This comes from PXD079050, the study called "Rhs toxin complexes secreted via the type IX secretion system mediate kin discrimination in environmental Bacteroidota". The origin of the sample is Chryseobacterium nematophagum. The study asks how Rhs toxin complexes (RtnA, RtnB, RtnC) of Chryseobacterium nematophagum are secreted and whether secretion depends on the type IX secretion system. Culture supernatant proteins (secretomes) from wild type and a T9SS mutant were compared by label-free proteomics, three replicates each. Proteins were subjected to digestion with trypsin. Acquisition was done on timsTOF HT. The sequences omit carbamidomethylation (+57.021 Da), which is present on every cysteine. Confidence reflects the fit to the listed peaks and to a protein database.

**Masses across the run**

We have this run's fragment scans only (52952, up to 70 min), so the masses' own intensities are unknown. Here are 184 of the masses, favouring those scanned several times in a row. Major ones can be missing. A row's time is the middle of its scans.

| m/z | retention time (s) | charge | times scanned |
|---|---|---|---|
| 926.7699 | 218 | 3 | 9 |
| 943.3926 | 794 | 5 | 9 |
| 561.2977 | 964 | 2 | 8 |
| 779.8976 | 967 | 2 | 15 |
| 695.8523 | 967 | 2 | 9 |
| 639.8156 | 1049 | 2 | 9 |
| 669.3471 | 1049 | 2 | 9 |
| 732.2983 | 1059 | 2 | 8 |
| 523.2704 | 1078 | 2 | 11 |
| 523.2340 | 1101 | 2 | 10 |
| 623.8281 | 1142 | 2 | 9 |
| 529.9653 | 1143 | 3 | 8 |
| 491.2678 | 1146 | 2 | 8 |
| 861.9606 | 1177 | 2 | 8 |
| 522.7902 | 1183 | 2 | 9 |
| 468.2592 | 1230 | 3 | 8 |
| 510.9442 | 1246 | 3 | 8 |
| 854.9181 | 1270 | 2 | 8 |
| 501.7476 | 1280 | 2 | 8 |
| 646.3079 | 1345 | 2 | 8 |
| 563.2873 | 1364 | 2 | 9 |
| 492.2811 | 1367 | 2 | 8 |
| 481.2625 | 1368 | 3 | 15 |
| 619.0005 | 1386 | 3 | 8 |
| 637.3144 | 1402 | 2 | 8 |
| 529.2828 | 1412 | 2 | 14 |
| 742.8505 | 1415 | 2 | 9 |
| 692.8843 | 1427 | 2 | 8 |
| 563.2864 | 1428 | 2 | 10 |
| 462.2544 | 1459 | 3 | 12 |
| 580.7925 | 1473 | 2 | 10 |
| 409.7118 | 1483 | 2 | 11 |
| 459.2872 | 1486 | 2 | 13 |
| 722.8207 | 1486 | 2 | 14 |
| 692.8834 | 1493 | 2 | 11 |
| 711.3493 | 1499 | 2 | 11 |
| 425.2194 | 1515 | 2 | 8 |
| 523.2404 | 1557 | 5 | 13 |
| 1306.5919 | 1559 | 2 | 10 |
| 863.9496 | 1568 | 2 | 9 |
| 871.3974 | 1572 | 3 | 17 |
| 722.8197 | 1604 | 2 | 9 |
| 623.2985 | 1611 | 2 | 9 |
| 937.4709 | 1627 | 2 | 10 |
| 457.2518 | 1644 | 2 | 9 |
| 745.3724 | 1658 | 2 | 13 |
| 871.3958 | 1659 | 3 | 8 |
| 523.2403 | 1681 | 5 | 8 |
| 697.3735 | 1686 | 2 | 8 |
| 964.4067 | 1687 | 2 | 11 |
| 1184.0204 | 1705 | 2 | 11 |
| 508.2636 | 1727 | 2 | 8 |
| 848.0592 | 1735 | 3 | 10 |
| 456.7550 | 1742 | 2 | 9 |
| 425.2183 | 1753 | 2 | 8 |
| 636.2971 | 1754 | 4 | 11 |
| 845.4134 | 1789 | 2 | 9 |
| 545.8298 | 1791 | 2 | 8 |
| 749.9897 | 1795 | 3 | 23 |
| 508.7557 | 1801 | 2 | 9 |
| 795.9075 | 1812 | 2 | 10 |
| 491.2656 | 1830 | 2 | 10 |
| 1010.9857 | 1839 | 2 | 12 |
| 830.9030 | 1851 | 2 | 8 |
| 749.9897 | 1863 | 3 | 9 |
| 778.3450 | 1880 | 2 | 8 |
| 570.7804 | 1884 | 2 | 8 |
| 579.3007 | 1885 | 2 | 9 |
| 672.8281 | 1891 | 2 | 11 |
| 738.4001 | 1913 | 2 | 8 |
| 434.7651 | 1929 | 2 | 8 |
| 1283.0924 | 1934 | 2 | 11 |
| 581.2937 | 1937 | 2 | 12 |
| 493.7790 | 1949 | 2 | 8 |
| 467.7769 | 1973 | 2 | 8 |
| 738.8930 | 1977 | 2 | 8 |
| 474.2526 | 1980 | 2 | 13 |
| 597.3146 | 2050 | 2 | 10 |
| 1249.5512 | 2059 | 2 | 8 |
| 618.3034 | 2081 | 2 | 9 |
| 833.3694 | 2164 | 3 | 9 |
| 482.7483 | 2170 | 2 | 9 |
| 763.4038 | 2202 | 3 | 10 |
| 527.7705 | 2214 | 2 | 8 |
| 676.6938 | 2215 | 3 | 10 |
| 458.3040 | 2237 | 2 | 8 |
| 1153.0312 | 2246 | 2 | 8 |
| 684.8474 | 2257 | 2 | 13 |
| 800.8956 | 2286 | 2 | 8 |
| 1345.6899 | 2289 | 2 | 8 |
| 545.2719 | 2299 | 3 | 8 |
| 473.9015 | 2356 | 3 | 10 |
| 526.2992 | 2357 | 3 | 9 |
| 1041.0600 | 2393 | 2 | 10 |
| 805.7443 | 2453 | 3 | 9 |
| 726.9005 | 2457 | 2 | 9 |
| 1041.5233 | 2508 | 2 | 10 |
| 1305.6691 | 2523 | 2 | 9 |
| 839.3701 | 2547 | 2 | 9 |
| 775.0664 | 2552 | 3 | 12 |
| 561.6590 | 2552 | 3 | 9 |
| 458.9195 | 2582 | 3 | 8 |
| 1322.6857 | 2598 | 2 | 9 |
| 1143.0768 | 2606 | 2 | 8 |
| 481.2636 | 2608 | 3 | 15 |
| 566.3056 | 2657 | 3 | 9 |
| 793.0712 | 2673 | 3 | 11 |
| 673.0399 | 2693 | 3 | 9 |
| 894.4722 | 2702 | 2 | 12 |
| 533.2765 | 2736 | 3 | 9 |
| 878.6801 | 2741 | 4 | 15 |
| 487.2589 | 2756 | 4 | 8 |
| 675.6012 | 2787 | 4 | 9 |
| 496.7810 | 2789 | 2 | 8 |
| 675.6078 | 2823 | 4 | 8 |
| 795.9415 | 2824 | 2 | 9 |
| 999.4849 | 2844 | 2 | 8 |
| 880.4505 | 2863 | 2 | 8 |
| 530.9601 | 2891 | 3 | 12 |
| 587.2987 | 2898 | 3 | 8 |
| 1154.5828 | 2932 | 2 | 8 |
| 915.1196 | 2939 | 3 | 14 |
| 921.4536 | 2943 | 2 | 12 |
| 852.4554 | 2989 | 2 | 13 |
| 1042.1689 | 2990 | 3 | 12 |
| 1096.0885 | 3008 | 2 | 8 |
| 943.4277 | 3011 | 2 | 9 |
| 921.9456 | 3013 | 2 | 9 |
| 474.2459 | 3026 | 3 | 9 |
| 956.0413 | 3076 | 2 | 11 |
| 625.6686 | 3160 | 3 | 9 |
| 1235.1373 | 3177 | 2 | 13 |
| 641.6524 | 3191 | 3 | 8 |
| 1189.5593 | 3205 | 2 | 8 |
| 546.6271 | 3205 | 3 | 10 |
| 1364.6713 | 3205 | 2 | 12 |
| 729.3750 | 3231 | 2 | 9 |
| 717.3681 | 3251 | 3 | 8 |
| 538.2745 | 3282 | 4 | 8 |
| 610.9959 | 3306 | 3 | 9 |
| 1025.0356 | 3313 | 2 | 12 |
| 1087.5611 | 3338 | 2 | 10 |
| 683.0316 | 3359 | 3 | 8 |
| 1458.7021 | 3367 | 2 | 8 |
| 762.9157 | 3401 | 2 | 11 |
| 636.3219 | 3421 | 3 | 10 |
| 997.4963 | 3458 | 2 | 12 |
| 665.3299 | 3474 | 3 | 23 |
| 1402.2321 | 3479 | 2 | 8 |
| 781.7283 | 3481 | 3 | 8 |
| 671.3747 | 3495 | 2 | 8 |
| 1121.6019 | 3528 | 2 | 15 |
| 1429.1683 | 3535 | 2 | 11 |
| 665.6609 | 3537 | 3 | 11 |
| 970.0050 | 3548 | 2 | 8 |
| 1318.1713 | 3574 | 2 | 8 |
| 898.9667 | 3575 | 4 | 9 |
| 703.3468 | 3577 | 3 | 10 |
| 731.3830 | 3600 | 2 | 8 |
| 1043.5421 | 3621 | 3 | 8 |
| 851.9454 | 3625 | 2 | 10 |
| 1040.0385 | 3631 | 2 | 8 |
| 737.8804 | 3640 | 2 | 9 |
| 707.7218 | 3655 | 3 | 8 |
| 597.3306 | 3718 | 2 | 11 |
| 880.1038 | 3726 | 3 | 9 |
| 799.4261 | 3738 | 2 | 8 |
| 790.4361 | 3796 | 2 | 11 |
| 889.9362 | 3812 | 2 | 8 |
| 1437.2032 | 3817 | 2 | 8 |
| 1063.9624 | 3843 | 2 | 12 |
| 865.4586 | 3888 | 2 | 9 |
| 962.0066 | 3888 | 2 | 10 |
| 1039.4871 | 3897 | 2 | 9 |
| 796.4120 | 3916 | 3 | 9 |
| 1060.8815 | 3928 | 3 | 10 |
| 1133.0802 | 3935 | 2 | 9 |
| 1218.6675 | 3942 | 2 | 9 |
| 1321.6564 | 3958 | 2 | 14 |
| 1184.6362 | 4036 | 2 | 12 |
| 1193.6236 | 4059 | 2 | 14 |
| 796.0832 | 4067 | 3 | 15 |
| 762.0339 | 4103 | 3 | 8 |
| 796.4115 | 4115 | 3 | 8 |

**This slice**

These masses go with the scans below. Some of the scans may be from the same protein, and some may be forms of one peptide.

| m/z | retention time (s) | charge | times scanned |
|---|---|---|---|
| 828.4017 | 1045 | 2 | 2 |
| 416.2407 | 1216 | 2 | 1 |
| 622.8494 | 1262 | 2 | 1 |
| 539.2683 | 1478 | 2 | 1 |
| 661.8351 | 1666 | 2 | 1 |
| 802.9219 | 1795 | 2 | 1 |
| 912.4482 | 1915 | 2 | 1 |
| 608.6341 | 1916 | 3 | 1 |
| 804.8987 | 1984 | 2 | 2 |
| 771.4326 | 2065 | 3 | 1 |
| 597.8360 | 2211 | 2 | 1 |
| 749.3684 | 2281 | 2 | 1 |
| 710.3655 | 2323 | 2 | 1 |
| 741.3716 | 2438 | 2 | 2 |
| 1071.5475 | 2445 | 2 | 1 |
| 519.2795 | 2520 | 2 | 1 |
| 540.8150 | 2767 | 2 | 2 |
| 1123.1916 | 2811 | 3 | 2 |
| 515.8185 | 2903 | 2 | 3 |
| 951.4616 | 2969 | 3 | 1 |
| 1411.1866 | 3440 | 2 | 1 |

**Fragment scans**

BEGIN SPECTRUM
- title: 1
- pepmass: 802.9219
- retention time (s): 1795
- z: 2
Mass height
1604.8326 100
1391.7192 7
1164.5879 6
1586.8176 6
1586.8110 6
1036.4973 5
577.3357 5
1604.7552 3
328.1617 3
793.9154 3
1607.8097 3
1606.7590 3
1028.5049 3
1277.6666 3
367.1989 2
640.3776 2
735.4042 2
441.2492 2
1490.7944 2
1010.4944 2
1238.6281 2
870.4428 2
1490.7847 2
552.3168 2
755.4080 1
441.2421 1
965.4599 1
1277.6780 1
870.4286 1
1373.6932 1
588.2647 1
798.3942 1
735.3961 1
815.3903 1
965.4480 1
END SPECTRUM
Top hit: NVNLKADDGTPLYGK
Confidence in the match: secure
From: S9 family peptidase (D1632_05005, A0A3M7LE73)
Peak assignments: 328.16 [b3]; 367.20 [y3]; 441.24 [b4]; 552.32 [b5-NH3]; 577.34 [y5]; 640.38 [b6]; 735.40 [y7]; 755.41 [b7]; 793.92 [prec-H2O(2+)]; 870.43 [b8]; 965.46 [y9]; 1010.49 [b10-H2O]; 1028.50 [b10]; 1036.50 [y10]; 1164.59 [y11]; 1238.63 [b12]; 1277.68 [y12]; 1373.69 [y13-H2O]; 1391.72 [y13]; 1490.78 [y14]; 1604.83 [prec]

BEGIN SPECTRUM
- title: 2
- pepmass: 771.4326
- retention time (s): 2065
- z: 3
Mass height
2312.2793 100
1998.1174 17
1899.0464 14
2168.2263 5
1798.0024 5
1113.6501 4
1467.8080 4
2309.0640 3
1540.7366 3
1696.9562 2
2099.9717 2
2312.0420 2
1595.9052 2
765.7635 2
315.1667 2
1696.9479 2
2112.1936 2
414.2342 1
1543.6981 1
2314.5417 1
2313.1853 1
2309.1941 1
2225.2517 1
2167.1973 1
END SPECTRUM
Top hit: SGGIVTTTKPQEPEKLAEVSLK
Confidence in the match: probable
From: N-acetylmuramoyl-L-alanine amidase (D1631_01595, A0A3M7TBX5)
Peak assignments: 315.17 [b4]; 414.23 [b5]; 765.76 [prec-NH3(3+)]; 1113.65 [y10]; 1467.81 [y13]; 1595.91 [y14]; 1696.95 [y15]; 1798.00 [y16]; 1899.05 [y17]; 1998.12 [y18]; 2168.23 [y20]; 2225.25 [y21]; 2312.28 [prec]

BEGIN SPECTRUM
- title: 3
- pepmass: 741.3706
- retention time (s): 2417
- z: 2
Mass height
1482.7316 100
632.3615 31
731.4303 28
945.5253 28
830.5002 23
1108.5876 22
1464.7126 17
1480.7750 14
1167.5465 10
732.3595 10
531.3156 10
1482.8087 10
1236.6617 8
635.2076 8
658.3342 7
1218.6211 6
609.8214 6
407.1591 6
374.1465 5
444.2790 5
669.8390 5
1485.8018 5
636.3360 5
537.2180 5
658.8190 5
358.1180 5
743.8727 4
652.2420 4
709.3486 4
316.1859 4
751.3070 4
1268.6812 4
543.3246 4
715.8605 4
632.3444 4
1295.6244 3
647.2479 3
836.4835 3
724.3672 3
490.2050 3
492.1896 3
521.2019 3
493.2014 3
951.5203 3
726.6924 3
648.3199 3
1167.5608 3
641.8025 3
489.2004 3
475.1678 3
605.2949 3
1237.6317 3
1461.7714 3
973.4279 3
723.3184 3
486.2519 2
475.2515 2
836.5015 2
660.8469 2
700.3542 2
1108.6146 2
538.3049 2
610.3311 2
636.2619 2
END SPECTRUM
Top hit: MNQYDVVTGDLVK
Confidence in the match: secure
From: S9 family peptidase (D1632_05005, A0A3M7LE73)
Peak assignments: 374.15 [b3]; 407.16 [int. QYD]; 521.20 [int. NQYD]; 531.32 [y5]; 537.22 [b4]; 609.82 [y11-H2O(2+)]; 632.36 [y6]; 635.21 [b5-NH3]; 652.24 [b5]; 723.32 [a6]; 731.43 [y7]; 732.36 [prec-H2O(2+)]; 751.31 [b6]; 830.50 [y8]; 945.53 [y9]; 1108.59 [y10]; 1236.66 [y11]

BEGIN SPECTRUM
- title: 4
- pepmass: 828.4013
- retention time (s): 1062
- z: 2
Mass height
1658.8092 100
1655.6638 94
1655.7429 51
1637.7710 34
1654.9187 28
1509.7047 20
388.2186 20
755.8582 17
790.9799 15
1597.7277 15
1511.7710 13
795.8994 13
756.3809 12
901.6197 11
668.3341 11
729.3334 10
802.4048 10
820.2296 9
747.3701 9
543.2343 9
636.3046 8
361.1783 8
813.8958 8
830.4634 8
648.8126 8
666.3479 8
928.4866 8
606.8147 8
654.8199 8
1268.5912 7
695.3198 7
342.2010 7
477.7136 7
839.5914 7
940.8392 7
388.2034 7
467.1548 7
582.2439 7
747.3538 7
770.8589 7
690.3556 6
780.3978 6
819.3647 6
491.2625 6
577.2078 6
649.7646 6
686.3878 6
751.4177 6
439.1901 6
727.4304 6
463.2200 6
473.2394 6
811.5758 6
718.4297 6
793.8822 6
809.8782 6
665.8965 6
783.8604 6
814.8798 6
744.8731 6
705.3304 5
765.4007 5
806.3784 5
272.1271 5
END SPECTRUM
Top hit: unknown

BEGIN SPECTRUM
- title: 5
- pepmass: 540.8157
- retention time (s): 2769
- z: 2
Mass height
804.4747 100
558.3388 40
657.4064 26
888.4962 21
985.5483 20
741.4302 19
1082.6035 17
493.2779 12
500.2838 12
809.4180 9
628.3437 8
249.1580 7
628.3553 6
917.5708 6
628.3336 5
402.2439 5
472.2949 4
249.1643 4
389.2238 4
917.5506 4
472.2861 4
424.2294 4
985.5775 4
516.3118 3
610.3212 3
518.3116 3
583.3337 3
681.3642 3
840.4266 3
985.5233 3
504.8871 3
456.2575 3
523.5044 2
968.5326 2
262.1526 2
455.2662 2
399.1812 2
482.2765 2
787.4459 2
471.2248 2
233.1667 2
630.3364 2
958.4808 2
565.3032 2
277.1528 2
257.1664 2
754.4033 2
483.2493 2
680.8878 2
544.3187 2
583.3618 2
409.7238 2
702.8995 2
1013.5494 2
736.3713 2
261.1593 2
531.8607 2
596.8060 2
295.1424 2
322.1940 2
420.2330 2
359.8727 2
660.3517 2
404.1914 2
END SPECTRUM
Top hit: YIFVGVLNR
Confidence in the match: secure
From: S9 family peptidase (D1632_05005, A0A3M7LE73)
Peak assignments: 233.17 [int. IF-CO]; 249.16 [a2]; 261.16 [int. IF]; 277.15 [b2]; 402.24 [y3]; 424.23 [b3]; 558.34 [y5]; 657.41 [y6]; 787.45 [y7-NH3]; 804.47 [y7]; 888.50 [b8-H2O]; 917.55 [y8]

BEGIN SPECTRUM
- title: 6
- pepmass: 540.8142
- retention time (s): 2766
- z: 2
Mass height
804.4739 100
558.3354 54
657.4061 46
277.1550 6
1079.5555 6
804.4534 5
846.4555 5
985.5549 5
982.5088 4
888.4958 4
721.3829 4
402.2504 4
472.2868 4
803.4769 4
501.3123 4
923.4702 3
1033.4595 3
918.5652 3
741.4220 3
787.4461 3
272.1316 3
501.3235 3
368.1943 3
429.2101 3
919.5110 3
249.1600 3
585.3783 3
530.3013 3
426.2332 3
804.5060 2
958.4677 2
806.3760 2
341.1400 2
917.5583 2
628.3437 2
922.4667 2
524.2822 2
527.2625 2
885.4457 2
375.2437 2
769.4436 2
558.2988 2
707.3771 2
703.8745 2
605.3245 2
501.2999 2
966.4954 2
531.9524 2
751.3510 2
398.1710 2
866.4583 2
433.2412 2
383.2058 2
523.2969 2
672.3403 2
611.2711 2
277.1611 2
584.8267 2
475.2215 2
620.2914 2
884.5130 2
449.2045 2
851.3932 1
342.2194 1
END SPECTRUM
Same precursor as scan 5 and at about the same time. Shared peaks include that scan's b2, y3, y5, y6, y7 and y8.
Top hit: YIFVGVLNR
Confidence in the match: secure
From: S9 family peptidase (D1632_05005, A0A3M7LE73)
Peak assignments: 249.16 [a2]; 272.13 [y2-NH3]; 277.16 [b2]; 402.25 [y3]; 501.31 [y4]; 523.30 [b4]; 558.34 [y5]; 657.41 [y6]; 787.45 [y7-NH3]; 804.47 [y7]; 888.50 [b8-H2O]; 917.56 [y8]

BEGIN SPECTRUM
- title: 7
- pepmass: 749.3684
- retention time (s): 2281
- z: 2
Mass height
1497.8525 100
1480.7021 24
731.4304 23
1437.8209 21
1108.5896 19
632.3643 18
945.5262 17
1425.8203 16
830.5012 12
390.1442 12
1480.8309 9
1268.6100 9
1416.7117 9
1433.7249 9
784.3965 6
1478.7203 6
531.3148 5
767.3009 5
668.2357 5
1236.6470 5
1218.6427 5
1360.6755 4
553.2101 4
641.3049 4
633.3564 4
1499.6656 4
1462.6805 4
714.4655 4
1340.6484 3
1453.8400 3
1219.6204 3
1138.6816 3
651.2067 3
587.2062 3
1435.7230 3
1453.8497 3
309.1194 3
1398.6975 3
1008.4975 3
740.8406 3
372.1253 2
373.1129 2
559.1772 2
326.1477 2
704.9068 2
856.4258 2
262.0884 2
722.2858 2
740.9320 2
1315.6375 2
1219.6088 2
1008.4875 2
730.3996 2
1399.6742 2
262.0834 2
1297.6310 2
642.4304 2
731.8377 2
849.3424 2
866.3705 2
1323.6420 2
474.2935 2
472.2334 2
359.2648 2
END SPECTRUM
Relative to scan 3, the neutral mass is about 16.00 Da heavier. The peaks in common include that scan's y5, y6, y7, y8, y9, y10 and y11. Moved by the same mass: scan 3's b3 to 390.14, b4 to 553.21, b5 to 668.24, b6 to 767.30.
Top hit: M(+15.99)NQYDVVTGDLVK
Confidence in the match: secure
From: S9 family peptidase (D1632_05005, A0A3M7LE73)
Peak assignments: 262.08 [b2]; 326.15 [b3-CH4SO]; 359.26 [y3]; 390.14 [b3]; 474.29 [y4]; 531.31 [y5]; 553.21 [b4]; 632.36 [y6]; 651.21 [b5-NH3]; 668.24 [b5]; 731.43 [y7]; 767.30 [b6]; 830.50 [y8]; 849.34 [b7-NH3]; 866.37 [b7]; 945.53 [y9]; 1108.59 [y10]; 1218.64 [y11-H2O]; 1219.62 [y11-NH3]; 1236.65 [y11]

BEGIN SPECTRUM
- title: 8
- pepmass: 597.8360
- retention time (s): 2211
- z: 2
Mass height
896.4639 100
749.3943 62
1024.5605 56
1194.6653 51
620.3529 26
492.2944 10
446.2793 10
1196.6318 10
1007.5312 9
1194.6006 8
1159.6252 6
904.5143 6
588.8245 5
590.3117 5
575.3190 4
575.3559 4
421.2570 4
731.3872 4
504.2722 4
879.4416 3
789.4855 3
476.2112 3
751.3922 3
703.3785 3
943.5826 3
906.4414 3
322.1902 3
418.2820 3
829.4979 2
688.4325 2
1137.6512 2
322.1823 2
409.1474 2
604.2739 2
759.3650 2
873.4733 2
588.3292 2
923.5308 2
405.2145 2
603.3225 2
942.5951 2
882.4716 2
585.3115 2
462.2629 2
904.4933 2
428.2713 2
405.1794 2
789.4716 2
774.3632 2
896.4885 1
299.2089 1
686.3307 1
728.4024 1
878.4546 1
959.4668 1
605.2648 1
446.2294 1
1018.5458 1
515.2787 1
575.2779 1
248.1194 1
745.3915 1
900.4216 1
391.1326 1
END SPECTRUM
Top hit: GLKFEQAVFR
Confidence in the match: secure
From: S9 family peptidase (D1632_05005, A0A3M7LE73)
Peak assignments: 299.21 [b3]; 322.19 [y2]; 405.18 [int. FEQ]; 405.21 [int. KFE]; 418.28 [a4]; 421.26 [y3]; 428.27 [b4-H2O]; 446.28 [b4]; 492.29 [y4]; 504.27 [y8-NH3(2+)]; 575.32 [b5]; 603.32 [y5-NH3]; 620.35 [y5]; 703.38 [b6]; 731.39 [y6-H2O]; 749.39 [y6]; 878.45 [y7-H2O]; 879.44 [y7-NH3]; 896.46 [y7]; 1007.53 [y8-NH3]; 1024.56 [y8]; 1137.65 [y9]; 1194.67 [prec]

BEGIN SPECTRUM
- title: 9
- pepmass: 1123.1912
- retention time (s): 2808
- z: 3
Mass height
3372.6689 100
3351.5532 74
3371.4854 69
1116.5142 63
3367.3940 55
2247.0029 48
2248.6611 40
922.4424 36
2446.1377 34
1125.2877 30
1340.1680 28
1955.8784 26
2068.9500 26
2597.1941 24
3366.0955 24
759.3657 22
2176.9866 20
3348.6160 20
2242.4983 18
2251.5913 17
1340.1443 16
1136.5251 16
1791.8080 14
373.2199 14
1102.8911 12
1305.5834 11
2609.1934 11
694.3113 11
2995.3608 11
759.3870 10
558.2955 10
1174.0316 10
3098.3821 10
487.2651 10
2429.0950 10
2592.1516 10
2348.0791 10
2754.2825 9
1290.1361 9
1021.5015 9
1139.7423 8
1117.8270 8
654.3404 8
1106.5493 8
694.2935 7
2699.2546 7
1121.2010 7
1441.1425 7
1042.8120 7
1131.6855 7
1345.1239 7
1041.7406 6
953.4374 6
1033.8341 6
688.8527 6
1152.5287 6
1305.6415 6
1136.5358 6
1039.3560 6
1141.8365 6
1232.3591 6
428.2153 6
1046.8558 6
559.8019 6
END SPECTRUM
Top hit: LENEEGVHNGILSNDGNYLYDVYSNANTPR
Confidence in the match: probable
From: S9 family peptidase (D1632_05005, A0A3M7LE73)
Peak assignments: 373.22 [y3]; 487.27 [y4]; 558.30 [y5]; 654.34 [y6-H2O]; 759.37 [y7]; 922.44 [y8]; 1021.50 [y9]; 1116.51 [b20(2+)]; 1136.53 [y20-NH3(2+)]; 1136.54 [y10]; 1174.03 [b21(2+)]; 1305.64 [b12]; 1340.14 [y24-NH3(2+)]; 1441.14 [b26(2+)]; 1955.88 [b18]; 2068.95 [b19]; 2429.10 [b22-NH3]; 2446.14 [b22]; 2592.15 [b23-NH3]; 2597.19 [y23]; 2609.19 [b23]; 2995.36 [b27]

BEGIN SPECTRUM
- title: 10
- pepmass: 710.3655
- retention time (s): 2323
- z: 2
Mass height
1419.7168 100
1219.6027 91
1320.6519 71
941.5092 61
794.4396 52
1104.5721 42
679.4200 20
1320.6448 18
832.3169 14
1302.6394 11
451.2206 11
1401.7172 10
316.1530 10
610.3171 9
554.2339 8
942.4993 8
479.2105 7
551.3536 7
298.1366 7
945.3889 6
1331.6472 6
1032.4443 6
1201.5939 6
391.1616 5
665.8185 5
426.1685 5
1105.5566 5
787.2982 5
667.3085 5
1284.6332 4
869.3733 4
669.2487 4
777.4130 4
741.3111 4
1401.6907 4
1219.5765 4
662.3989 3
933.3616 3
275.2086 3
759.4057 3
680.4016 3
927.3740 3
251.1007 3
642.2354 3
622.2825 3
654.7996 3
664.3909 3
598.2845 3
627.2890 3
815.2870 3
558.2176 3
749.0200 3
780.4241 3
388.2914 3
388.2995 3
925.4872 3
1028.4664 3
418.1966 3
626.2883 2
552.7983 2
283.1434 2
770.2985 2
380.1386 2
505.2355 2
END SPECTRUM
Top hit: VTDYFDQYLKK
Confidence in the match: secure
From: S9 family peptidase (D1632_05005, A0A3M7LE73)
Peak assignments: 275.21 [y2]; 298.14 [b3-H2O]; 316.15 [b3]; 388.29 [y3]; 391.16 [int. FDQ]; 426.17 [int. DYF]; 451.22 [a4]; 479.21 [b4]; 551.35 [y4]; 552.80 [y8(2+)]; 598.28 [a5]; 626.29 [b5]; 662.40 [y5-NH3]; 679.42 [y5]; 741.31 [b6]; 777.41 [y6-NH3]; 794.44 [y6]; 869.37 [b7]; 941.51 [y7]; 1032.44 [b8]; 1104.57 [y8]; 1201.59 [y9-H2O]; 1219.60 [y9]; 1302.64 [y10-H2O]; 1320.64 [y10]; 1419.72 [prec]

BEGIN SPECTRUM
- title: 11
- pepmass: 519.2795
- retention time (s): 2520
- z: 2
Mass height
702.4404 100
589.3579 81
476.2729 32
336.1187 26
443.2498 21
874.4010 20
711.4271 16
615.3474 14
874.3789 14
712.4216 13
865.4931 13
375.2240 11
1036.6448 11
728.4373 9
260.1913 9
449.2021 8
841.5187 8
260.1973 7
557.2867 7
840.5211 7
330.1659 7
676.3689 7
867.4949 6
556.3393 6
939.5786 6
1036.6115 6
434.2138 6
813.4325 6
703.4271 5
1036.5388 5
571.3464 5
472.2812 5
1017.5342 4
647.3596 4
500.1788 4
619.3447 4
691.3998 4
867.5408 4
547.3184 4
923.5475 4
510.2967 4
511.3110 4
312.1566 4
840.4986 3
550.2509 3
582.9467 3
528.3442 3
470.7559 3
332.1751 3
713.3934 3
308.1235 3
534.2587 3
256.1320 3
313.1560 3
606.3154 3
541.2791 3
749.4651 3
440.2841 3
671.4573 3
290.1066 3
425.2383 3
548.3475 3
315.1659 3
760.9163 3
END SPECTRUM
Top hit: DGYLITDLK
Confidence in the match: secure
From: S9 family peptidase (D1632_05005, A0A3M7LE73)
Peak assignments: 260.20 [y2]; 308.12 [a3]; 312.16 [int. ITD-H2O]; 330.17 [int. ITD]; 336.12 [b3]; 375.22 [y3]; 443.25 [int. LITD]; 449.20 [b4]; 476.27 [y4]; 571.35 [y5-H2O]; 589.36 [y5]; 702.44 [y6]; 865.49 [y7]

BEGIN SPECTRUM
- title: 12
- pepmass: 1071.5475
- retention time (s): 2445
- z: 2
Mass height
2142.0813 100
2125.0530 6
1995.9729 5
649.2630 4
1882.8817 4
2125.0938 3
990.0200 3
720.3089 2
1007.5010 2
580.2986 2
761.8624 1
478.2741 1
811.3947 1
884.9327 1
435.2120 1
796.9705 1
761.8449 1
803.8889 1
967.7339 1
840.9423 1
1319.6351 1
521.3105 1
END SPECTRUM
Top hit: YPMAGEASHQVTLHVFNIK
Confidence in the match: probable
From: S9 family peptidase (D1632_05005, A0A3M7LE73)
Peak assignments: 521.31 [y4]; 649.26 [b6]; 720.31 [b7]; 761.86 [b14(2+)]; 811.39 [b15(2+)]; 884.93 [b16(2+)]; 990.02 [y18(2+)]; 1882.88 [b17]; 1995.97 [b18]; 2142.08 [prec]

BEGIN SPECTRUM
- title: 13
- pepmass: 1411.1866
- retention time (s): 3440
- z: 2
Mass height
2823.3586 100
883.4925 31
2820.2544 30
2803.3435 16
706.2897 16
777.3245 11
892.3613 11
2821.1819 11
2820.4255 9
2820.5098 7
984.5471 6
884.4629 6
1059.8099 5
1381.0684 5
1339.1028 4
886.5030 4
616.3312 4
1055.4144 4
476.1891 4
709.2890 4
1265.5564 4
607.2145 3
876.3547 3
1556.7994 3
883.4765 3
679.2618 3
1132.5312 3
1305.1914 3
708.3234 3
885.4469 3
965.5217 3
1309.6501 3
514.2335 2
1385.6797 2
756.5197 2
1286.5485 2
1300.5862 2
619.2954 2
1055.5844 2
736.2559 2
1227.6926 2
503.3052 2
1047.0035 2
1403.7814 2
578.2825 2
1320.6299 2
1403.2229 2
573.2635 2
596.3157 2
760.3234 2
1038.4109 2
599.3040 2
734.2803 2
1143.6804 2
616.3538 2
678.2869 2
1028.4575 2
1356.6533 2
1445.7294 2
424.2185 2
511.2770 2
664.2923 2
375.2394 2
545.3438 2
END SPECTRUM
Top hit: MDQTMVADYPIIDWSATPAVNQNIK
Confidence in the match: probable
From: S9 family peptidase (D1632_05005, A0A3M7LE73)
Peak assignments: 476.19 [b4]; 599.30 [y5-NH3]; 607.21 [b5]; 616.33 [y5]; 706.29 [b6]; 777.32 [b7]; 883.49 [y8]; 892.36 [b8]; 965.52 [y17(2+)]; 984.55 [y9]; 1038.41 [b9-NH3]; 1055.41 [b9]; 1055.58 [y10]; 1265.56 [b11]; 1556.80 [y14]

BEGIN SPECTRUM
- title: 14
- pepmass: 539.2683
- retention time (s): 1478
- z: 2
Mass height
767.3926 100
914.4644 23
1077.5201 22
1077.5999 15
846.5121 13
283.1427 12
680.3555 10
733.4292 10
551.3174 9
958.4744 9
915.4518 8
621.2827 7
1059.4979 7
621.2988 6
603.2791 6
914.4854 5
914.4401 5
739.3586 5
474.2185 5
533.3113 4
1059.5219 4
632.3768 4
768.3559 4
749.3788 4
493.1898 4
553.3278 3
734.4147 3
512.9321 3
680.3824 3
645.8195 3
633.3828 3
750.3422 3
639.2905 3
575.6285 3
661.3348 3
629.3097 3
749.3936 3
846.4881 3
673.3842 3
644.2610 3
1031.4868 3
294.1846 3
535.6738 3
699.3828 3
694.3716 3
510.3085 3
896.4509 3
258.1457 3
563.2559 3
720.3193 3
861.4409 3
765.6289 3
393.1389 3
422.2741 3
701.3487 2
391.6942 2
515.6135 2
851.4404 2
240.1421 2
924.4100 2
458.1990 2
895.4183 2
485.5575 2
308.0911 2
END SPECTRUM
Top hit: YFSEEKFK
Confidence in the match: secure
From: S9 family peptidase (D1632_05005, A0A3M7LE73)
Peak assignments: 258.15 [int. EK]; 283.14 [a2]; 294.18 [y2]; 422.27 [y3]; 474.22 [int. SEEK]; 493.19 [int. FSEE]; 533.31 [y4-H2O]; 551.32 [y4]; 680.36 [y5]; 749.38 [y6-H2O]; 767.39 [y6]; 896.45 [y7-H2O]; 914.46 [y7]; 1077.52 [prec]

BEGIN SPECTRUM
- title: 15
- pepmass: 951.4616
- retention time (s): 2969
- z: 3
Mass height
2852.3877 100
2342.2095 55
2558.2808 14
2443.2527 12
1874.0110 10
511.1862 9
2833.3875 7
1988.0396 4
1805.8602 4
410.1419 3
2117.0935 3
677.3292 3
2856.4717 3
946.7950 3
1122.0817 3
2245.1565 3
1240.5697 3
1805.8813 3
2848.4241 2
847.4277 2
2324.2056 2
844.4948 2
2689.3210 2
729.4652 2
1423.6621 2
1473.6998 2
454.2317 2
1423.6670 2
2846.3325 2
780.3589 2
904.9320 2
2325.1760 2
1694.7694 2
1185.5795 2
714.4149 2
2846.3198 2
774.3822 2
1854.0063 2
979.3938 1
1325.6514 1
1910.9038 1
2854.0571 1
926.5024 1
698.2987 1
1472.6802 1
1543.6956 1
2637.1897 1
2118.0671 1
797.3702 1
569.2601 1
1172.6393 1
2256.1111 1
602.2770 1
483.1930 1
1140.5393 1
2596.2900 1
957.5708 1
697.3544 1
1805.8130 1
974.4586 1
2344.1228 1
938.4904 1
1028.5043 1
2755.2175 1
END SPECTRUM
Top hit: YMDTPQENPEGYATANLLDKVQNLK
Confidence in the match: secure
From: S9 family peptidase (D1632_05005, A0A3M7LE73)
Peak assignments: 410.14 [b3]; 483.19 [a4]; 511.19 [b4]; 714.41 [y13(2+)]; 729.47 [y6]; 844.49 [y7]; 957.57 [y8]; 979.39 [b8]; 1874.01 [y17]; 1988.04 [y18]; 2117.09 [y19]; 2245.16 [y20]; 2324.21 [y21-H2O]; 2325.18 [y21-NH3]; 2342.21 [y21]; 2443.25 [y22]; 2558.28 [y23]; 2689.32 [y24]; 2852.39 [prec]

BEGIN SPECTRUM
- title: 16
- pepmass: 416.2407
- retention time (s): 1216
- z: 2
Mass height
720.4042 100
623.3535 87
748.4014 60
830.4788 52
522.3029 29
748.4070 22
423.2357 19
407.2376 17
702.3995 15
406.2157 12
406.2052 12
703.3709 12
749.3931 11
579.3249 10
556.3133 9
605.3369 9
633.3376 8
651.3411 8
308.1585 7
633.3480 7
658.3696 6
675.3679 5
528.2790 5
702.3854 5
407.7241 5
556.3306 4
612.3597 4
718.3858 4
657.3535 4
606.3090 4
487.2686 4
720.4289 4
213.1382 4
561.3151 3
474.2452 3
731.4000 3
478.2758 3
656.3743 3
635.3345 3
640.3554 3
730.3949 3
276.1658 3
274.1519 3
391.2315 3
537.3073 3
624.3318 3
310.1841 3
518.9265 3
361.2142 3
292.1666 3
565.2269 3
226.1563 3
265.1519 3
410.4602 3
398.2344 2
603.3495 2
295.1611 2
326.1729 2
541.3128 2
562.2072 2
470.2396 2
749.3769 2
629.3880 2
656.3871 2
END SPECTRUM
Top hit: no confident match

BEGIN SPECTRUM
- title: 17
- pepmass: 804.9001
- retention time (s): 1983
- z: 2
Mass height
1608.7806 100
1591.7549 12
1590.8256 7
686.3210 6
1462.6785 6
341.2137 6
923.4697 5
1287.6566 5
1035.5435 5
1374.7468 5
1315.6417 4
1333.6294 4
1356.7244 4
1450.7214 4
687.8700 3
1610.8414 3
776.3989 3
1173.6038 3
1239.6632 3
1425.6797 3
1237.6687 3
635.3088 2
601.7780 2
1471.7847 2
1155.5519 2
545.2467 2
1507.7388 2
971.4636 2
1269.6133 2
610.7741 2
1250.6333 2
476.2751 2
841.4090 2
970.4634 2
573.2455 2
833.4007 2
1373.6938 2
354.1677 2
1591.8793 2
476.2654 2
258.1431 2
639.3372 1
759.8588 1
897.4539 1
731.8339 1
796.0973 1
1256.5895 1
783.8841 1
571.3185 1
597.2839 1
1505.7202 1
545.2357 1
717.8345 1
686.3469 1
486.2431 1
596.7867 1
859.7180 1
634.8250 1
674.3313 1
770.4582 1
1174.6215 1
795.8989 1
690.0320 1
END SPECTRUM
Top hit: TGYNHLFHYSLEK
Confidence in the match: secure
From: S9 family peptidase (D1632_05005, A0A3M7LE73)
Peak assignments: 258.14 [y2-H2O]; 476.28 [y4]; 545.25 [a5]; 573.25 [b5]; 601.78 [b10-H2O(2+)]; 610.77 [b10(2+)]; 639.34 [y5]; 686.32 [b6]; 731.83 [b12(2+)]; 776.40 [y6]; 795.90 [prec-H2O(2+)]; 833.40 [b7]; 923.47 [y7]; 970.46 [b8]; 1173.60 [y9]; 1287.66 [y10]; 1315.64 [b11-H2O]; 1333.63 [b11]; 1450.72 [y11]; 1462.68 [b12]; 1507.74 [y12]; 1608.78 [prec]

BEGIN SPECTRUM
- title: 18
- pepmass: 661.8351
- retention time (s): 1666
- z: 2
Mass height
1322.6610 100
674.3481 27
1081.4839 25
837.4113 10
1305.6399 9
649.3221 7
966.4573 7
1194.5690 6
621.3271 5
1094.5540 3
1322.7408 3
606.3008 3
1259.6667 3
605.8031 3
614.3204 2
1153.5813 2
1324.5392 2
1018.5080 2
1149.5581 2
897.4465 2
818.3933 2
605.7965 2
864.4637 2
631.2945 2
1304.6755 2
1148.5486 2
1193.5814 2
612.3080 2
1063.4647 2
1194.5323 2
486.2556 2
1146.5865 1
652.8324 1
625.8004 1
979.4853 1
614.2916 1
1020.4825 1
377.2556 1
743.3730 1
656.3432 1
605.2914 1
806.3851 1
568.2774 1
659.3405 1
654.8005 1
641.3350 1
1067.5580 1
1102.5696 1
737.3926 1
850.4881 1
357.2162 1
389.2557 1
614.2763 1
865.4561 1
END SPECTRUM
Top hit: KIDEYPSLSDR
Confidence in the match: secure
From: N-acetylmuramoyl-L-alanine amidase (D1631_01595, A0A3M7TBX5)
Peak assignments: 357.22 [b3]; 486.26 [b4]; 621.33 [a5]; 649.32 [b5]; 652.83 [prec-H2O(2+)]; 656.34 [y6-H2O]; 674.35 [y6]; 837.41 [y7]; 966.46 [y8]; 1063.46 [y9-H2O]; 1081.48 [y9]; 1148.55 [b10]; 1149.56 [b10 isotope]; 1194.57 [y10]; 1322.66 [prec]

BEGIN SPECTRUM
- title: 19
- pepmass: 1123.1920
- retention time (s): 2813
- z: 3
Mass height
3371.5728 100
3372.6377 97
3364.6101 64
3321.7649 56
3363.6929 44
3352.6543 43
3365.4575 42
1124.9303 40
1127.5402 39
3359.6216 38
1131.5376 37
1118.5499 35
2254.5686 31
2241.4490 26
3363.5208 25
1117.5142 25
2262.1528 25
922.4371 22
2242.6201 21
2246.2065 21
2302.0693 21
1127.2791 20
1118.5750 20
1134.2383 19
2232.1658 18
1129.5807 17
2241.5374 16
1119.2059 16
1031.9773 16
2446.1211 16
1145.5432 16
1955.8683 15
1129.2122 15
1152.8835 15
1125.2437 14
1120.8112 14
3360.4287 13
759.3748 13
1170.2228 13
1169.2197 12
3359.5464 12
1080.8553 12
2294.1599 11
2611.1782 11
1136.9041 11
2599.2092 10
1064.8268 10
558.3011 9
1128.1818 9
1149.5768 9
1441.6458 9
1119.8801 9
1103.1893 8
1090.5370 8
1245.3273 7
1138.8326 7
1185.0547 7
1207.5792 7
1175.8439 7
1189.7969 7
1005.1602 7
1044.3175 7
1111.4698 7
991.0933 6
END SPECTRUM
The same precursor as scan 9 and at about the same time. The peaks in common include that scan's b18, b22, y5, y7 and y8.
Top hit: LENEEGVHNGILSNDGNYLYDVYSNANTPR
Confidence in the match: uncertain
From: S9 family peptidase (D1632_05005, A0A3M7LE73), if the peptide is right
Peak assignments: 558.30 [y5]; 759.37 [y7]; 922.44 [y8]; 1117.51 [prec-NH3(3+)]; 1955.87 [b18]; 2446.12 [b22]

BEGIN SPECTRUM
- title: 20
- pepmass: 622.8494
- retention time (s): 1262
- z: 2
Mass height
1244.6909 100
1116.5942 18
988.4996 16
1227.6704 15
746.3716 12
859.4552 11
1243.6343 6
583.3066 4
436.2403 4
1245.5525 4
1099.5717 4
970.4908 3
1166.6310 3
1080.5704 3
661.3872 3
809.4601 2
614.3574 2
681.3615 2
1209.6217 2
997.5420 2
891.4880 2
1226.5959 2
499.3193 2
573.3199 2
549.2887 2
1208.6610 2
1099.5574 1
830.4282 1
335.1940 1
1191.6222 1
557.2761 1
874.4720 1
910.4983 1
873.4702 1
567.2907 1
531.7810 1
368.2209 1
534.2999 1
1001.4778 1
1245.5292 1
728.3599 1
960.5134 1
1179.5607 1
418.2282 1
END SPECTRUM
Top hit: KKEIYFTSTK
Confidence in the match: secure
From: S9 family peptidase (D1632_05005, A0A3M7LE73)
Peak assignments: 335.19 [y3]; 418.23 [y4-H2O]; 436.24 [y4]; 499.32 [b4]; 583.31 [y5]; 728.36 [y6-H2O]; 746.37 [y6]; 809.46 [b6]; 859.46 [y7]; 910.50 [b7]; 970.49 [y8-H2O]; 988.50 [y8]; 997.54 [b8]; 1080.57 [b9-H2O]; 1099.57 [y9-NH3]; 1116.59 [y9]; 1244.69 [prec]

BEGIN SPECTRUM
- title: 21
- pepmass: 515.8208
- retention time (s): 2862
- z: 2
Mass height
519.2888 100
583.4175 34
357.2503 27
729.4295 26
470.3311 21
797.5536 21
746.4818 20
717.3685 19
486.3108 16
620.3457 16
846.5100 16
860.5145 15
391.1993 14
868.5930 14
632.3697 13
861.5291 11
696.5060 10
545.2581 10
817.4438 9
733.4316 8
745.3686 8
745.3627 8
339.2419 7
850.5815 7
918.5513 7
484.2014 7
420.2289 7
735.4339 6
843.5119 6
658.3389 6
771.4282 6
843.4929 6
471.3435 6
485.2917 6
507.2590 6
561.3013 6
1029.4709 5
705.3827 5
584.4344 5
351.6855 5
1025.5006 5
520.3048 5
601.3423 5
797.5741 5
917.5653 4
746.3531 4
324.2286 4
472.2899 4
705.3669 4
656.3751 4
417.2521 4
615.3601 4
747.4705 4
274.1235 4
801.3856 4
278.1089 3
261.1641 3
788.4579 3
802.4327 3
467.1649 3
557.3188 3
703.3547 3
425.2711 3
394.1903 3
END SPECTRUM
Top hit: GLNYILPIK
Confidence in the match: secure
From: N-acetylmuramoyl-L-alanine amidase (D1631_01595, A0A3M7TBX5)
Peak assignments: 324.23 [int. ILP]; 357.25 [y3]; 391.20 [int. LNY]; 470.33 [y4]; 561.30 [b5]; 583.42 [y5]; 656.38 [b6-H2O]; 746.48 [y6]; 771.43 [b7]; 843.49 [y7-NH3]; 860.51 [y7]

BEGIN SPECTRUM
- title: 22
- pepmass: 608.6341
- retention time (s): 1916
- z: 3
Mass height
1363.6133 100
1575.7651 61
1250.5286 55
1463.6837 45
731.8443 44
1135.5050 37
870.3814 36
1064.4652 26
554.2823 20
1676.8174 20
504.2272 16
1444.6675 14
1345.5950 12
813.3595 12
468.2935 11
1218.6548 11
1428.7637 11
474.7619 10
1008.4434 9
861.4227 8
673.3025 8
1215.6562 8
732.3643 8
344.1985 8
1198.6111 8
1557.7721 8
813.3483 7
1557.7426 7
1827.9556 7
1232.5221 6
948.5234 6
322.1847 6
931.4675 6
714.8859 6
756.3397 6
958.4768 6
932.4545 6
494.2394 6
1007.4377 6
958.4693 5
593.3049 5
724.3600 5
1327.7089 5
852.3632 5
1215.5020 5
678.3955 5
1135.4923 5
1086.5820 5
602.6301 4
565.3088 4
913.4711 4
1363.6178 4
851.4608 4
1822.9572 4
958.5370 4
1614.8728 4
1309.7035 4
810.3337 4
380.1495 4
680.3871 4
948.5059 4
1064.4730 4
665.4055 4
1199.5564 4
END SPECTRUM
Top hit: FTIVLDAGHGGSDHGANR
Confidence in the match: secure
From: N-acetylmuramoyl-L-alanine amidase (D1631_01595, A0A3M7TBX5)
Peak assignments: 344.20 [b3-H2O]; 504.23 [y10(2+)]; 554.28 [y5]; 602.63 [prec-H2O(3+)]; 673.30 [y14-H2O(2+)]; 731.84 [y15(2+)]; 756.34 [y7]; 813.36 [y8]; 852.36 [y9-H2O]; 870.38 [y9]; 1007.44 [y10]; 1064.47 [y11]; 1135.51 [y12]; 1232.52 [y13-H2O]; 1250.53 [y13]; 1345.60 [y14-H2O]; 1363.61 [y14]; 1444.67 [y15-H2O]; 1557.74 [y16-H2O]; 1575.77 [y16]; 1676.82 [y17]

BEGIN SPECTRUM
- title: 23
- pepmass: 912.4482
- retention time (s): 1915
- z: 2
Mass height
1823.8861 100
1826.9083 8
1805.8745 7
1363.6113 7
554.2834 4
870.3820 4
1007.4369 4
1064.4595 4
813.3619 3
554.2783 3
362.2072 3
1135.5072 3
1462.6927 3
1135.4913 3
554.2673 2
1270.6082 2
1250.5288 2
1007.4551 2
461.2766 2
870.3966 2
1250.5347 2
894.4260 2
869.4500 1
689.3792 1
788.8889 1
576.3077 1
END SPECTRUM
Same neutral mass as scan 22, at another charge and at about the same time. Recurring here: scan 22's y5, y8, y9, y10, y11, y12, y13 and y14.
Top hit: FTIVLDAGHGGSDHGANR
Confidence in the match: secure
From: N-acetylmuramoyl-L-alanine amidase (D1631_01595, A0A3M7TBX5)
Peak assignments: 362.21 [b3]; 461.28 [b4]; 554.28 [y5]; 689.38 [b6]; 813.36 [y8]; 870.38 [y9]; 1007.44 [y10]; 1064.46 [y11]; 1135.49 [y12]; 1250.53 [y13]; 1270.61 [b13]; 1363.61 [y14]; 1462.69 [y15]; 1823.89 [prec]

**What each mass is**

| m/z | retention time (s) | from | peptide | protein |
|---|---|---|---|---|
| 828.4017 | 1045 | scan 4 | no label | - |
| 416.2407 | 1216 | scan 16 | no label | - |
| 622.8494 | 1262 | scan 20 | KKEIYFTSTK | S9 family peptidase (A0A3M7LE73) |
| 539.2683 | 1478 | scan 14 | YFSEEKFK | S9 family peptidase (A0A3M7LE73) |
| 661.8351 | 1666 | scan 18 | KIDEYPSLSDR | N-acetylmuramoyl-L-alanine amidase (A0A3M7TBX5) |
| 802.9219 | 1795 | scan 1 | NVNLKADDGTPLYGK | S9 family peptidase (A0A3M7LE73) |
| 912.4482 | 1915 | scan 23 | FTIVLDAGHGGSDHGANR | N-acetylmuramoyl-L-alanine amidase (A0A3M7TBX5) |
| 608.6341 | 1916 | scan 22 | FTIVLDAGHGGSDHGANR | N-acetylmuramoyl-L-alanine amidase (A0A3M7TBX5) |
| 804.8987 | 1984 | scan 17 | TGYNHLFHYSLEK | S9 family peptidase (A0A3M7LE73) |
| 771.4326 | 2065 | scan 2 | SGGIVTTTKPQEPEKLAEVSLK | N-acetylmuramoyl-L-alanine amidase (A0A3M7TBX5) |
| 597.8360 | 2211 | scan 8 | GLKFEQAVFR | S9 family peptidase (A0A3M7LE73) |
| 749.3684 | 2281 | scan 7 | M(+15.99)NQYDVVTGDLVK | S9 family peptidase (A0A3M7LE73) |
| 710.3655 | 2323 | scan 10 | VTDYFDQYLKK | S9 family peptidase (A0A3M7LE73) |
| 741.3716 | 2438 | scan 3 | MNQYDVVTGDLVK | S9 family peptidase (A0A3M7LE73) |
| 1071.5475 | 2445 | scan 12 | YPMAGEASHQVTLHVFNIK | S9 family peptidase (A0A3M7LE73) |
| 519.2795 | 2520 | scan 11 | DGYLITDLK | S9 family peptidase (A0A3M7LE73) |
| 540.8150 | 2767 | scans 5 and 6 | YIFVGVLNR | S9 family peptidase (A0A3M7LE73) |
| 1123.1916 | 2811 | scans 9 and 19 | LENEEGVHNGILSNDGNYLYDVYSNANTPR | S9 family peptidase (A0A3M7LE73) |
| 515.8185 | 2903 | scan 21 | GLNYILPIK | N-acetylmuramoyl-L-alanine amidase (A0A3M7TBX5) |
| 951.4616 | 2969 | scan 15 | YMDTPQENPEGYATANLLDKVQNLK | S9 family peptidase (A0A3M7LE73) |
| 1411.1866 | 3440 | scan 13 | MDQTMVADYPIIDWSATPAVNQNIK | S9 family peptidase (A0A3M7LE73) |

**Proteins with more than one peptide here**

- Scans 1, 3, 5, 6, 7, 8, 9, 10, 11, 12, 13, 14, 15, 17 and 20: 13 peptides of S9 family peptidase (D1632_05005, A0A3M7LE73). These scans cover residues 60-68, 84-91, 204-247, 275-283, 290-302, 336-348, 371-380, 401-430, 462-476, 538-547, 621-645 and 702-712 of its 712 residues. Scan 19 may belong here too.
- Scans 2, 18, 21, 22 and 23: 4 peptides of N-acetylmuramoyl-L-alanine amidase (D1631_01595, A0A3M7TBX5). These scans cover residues 27-44, 82-92, 261-282 and 305-313 of its 429 residues.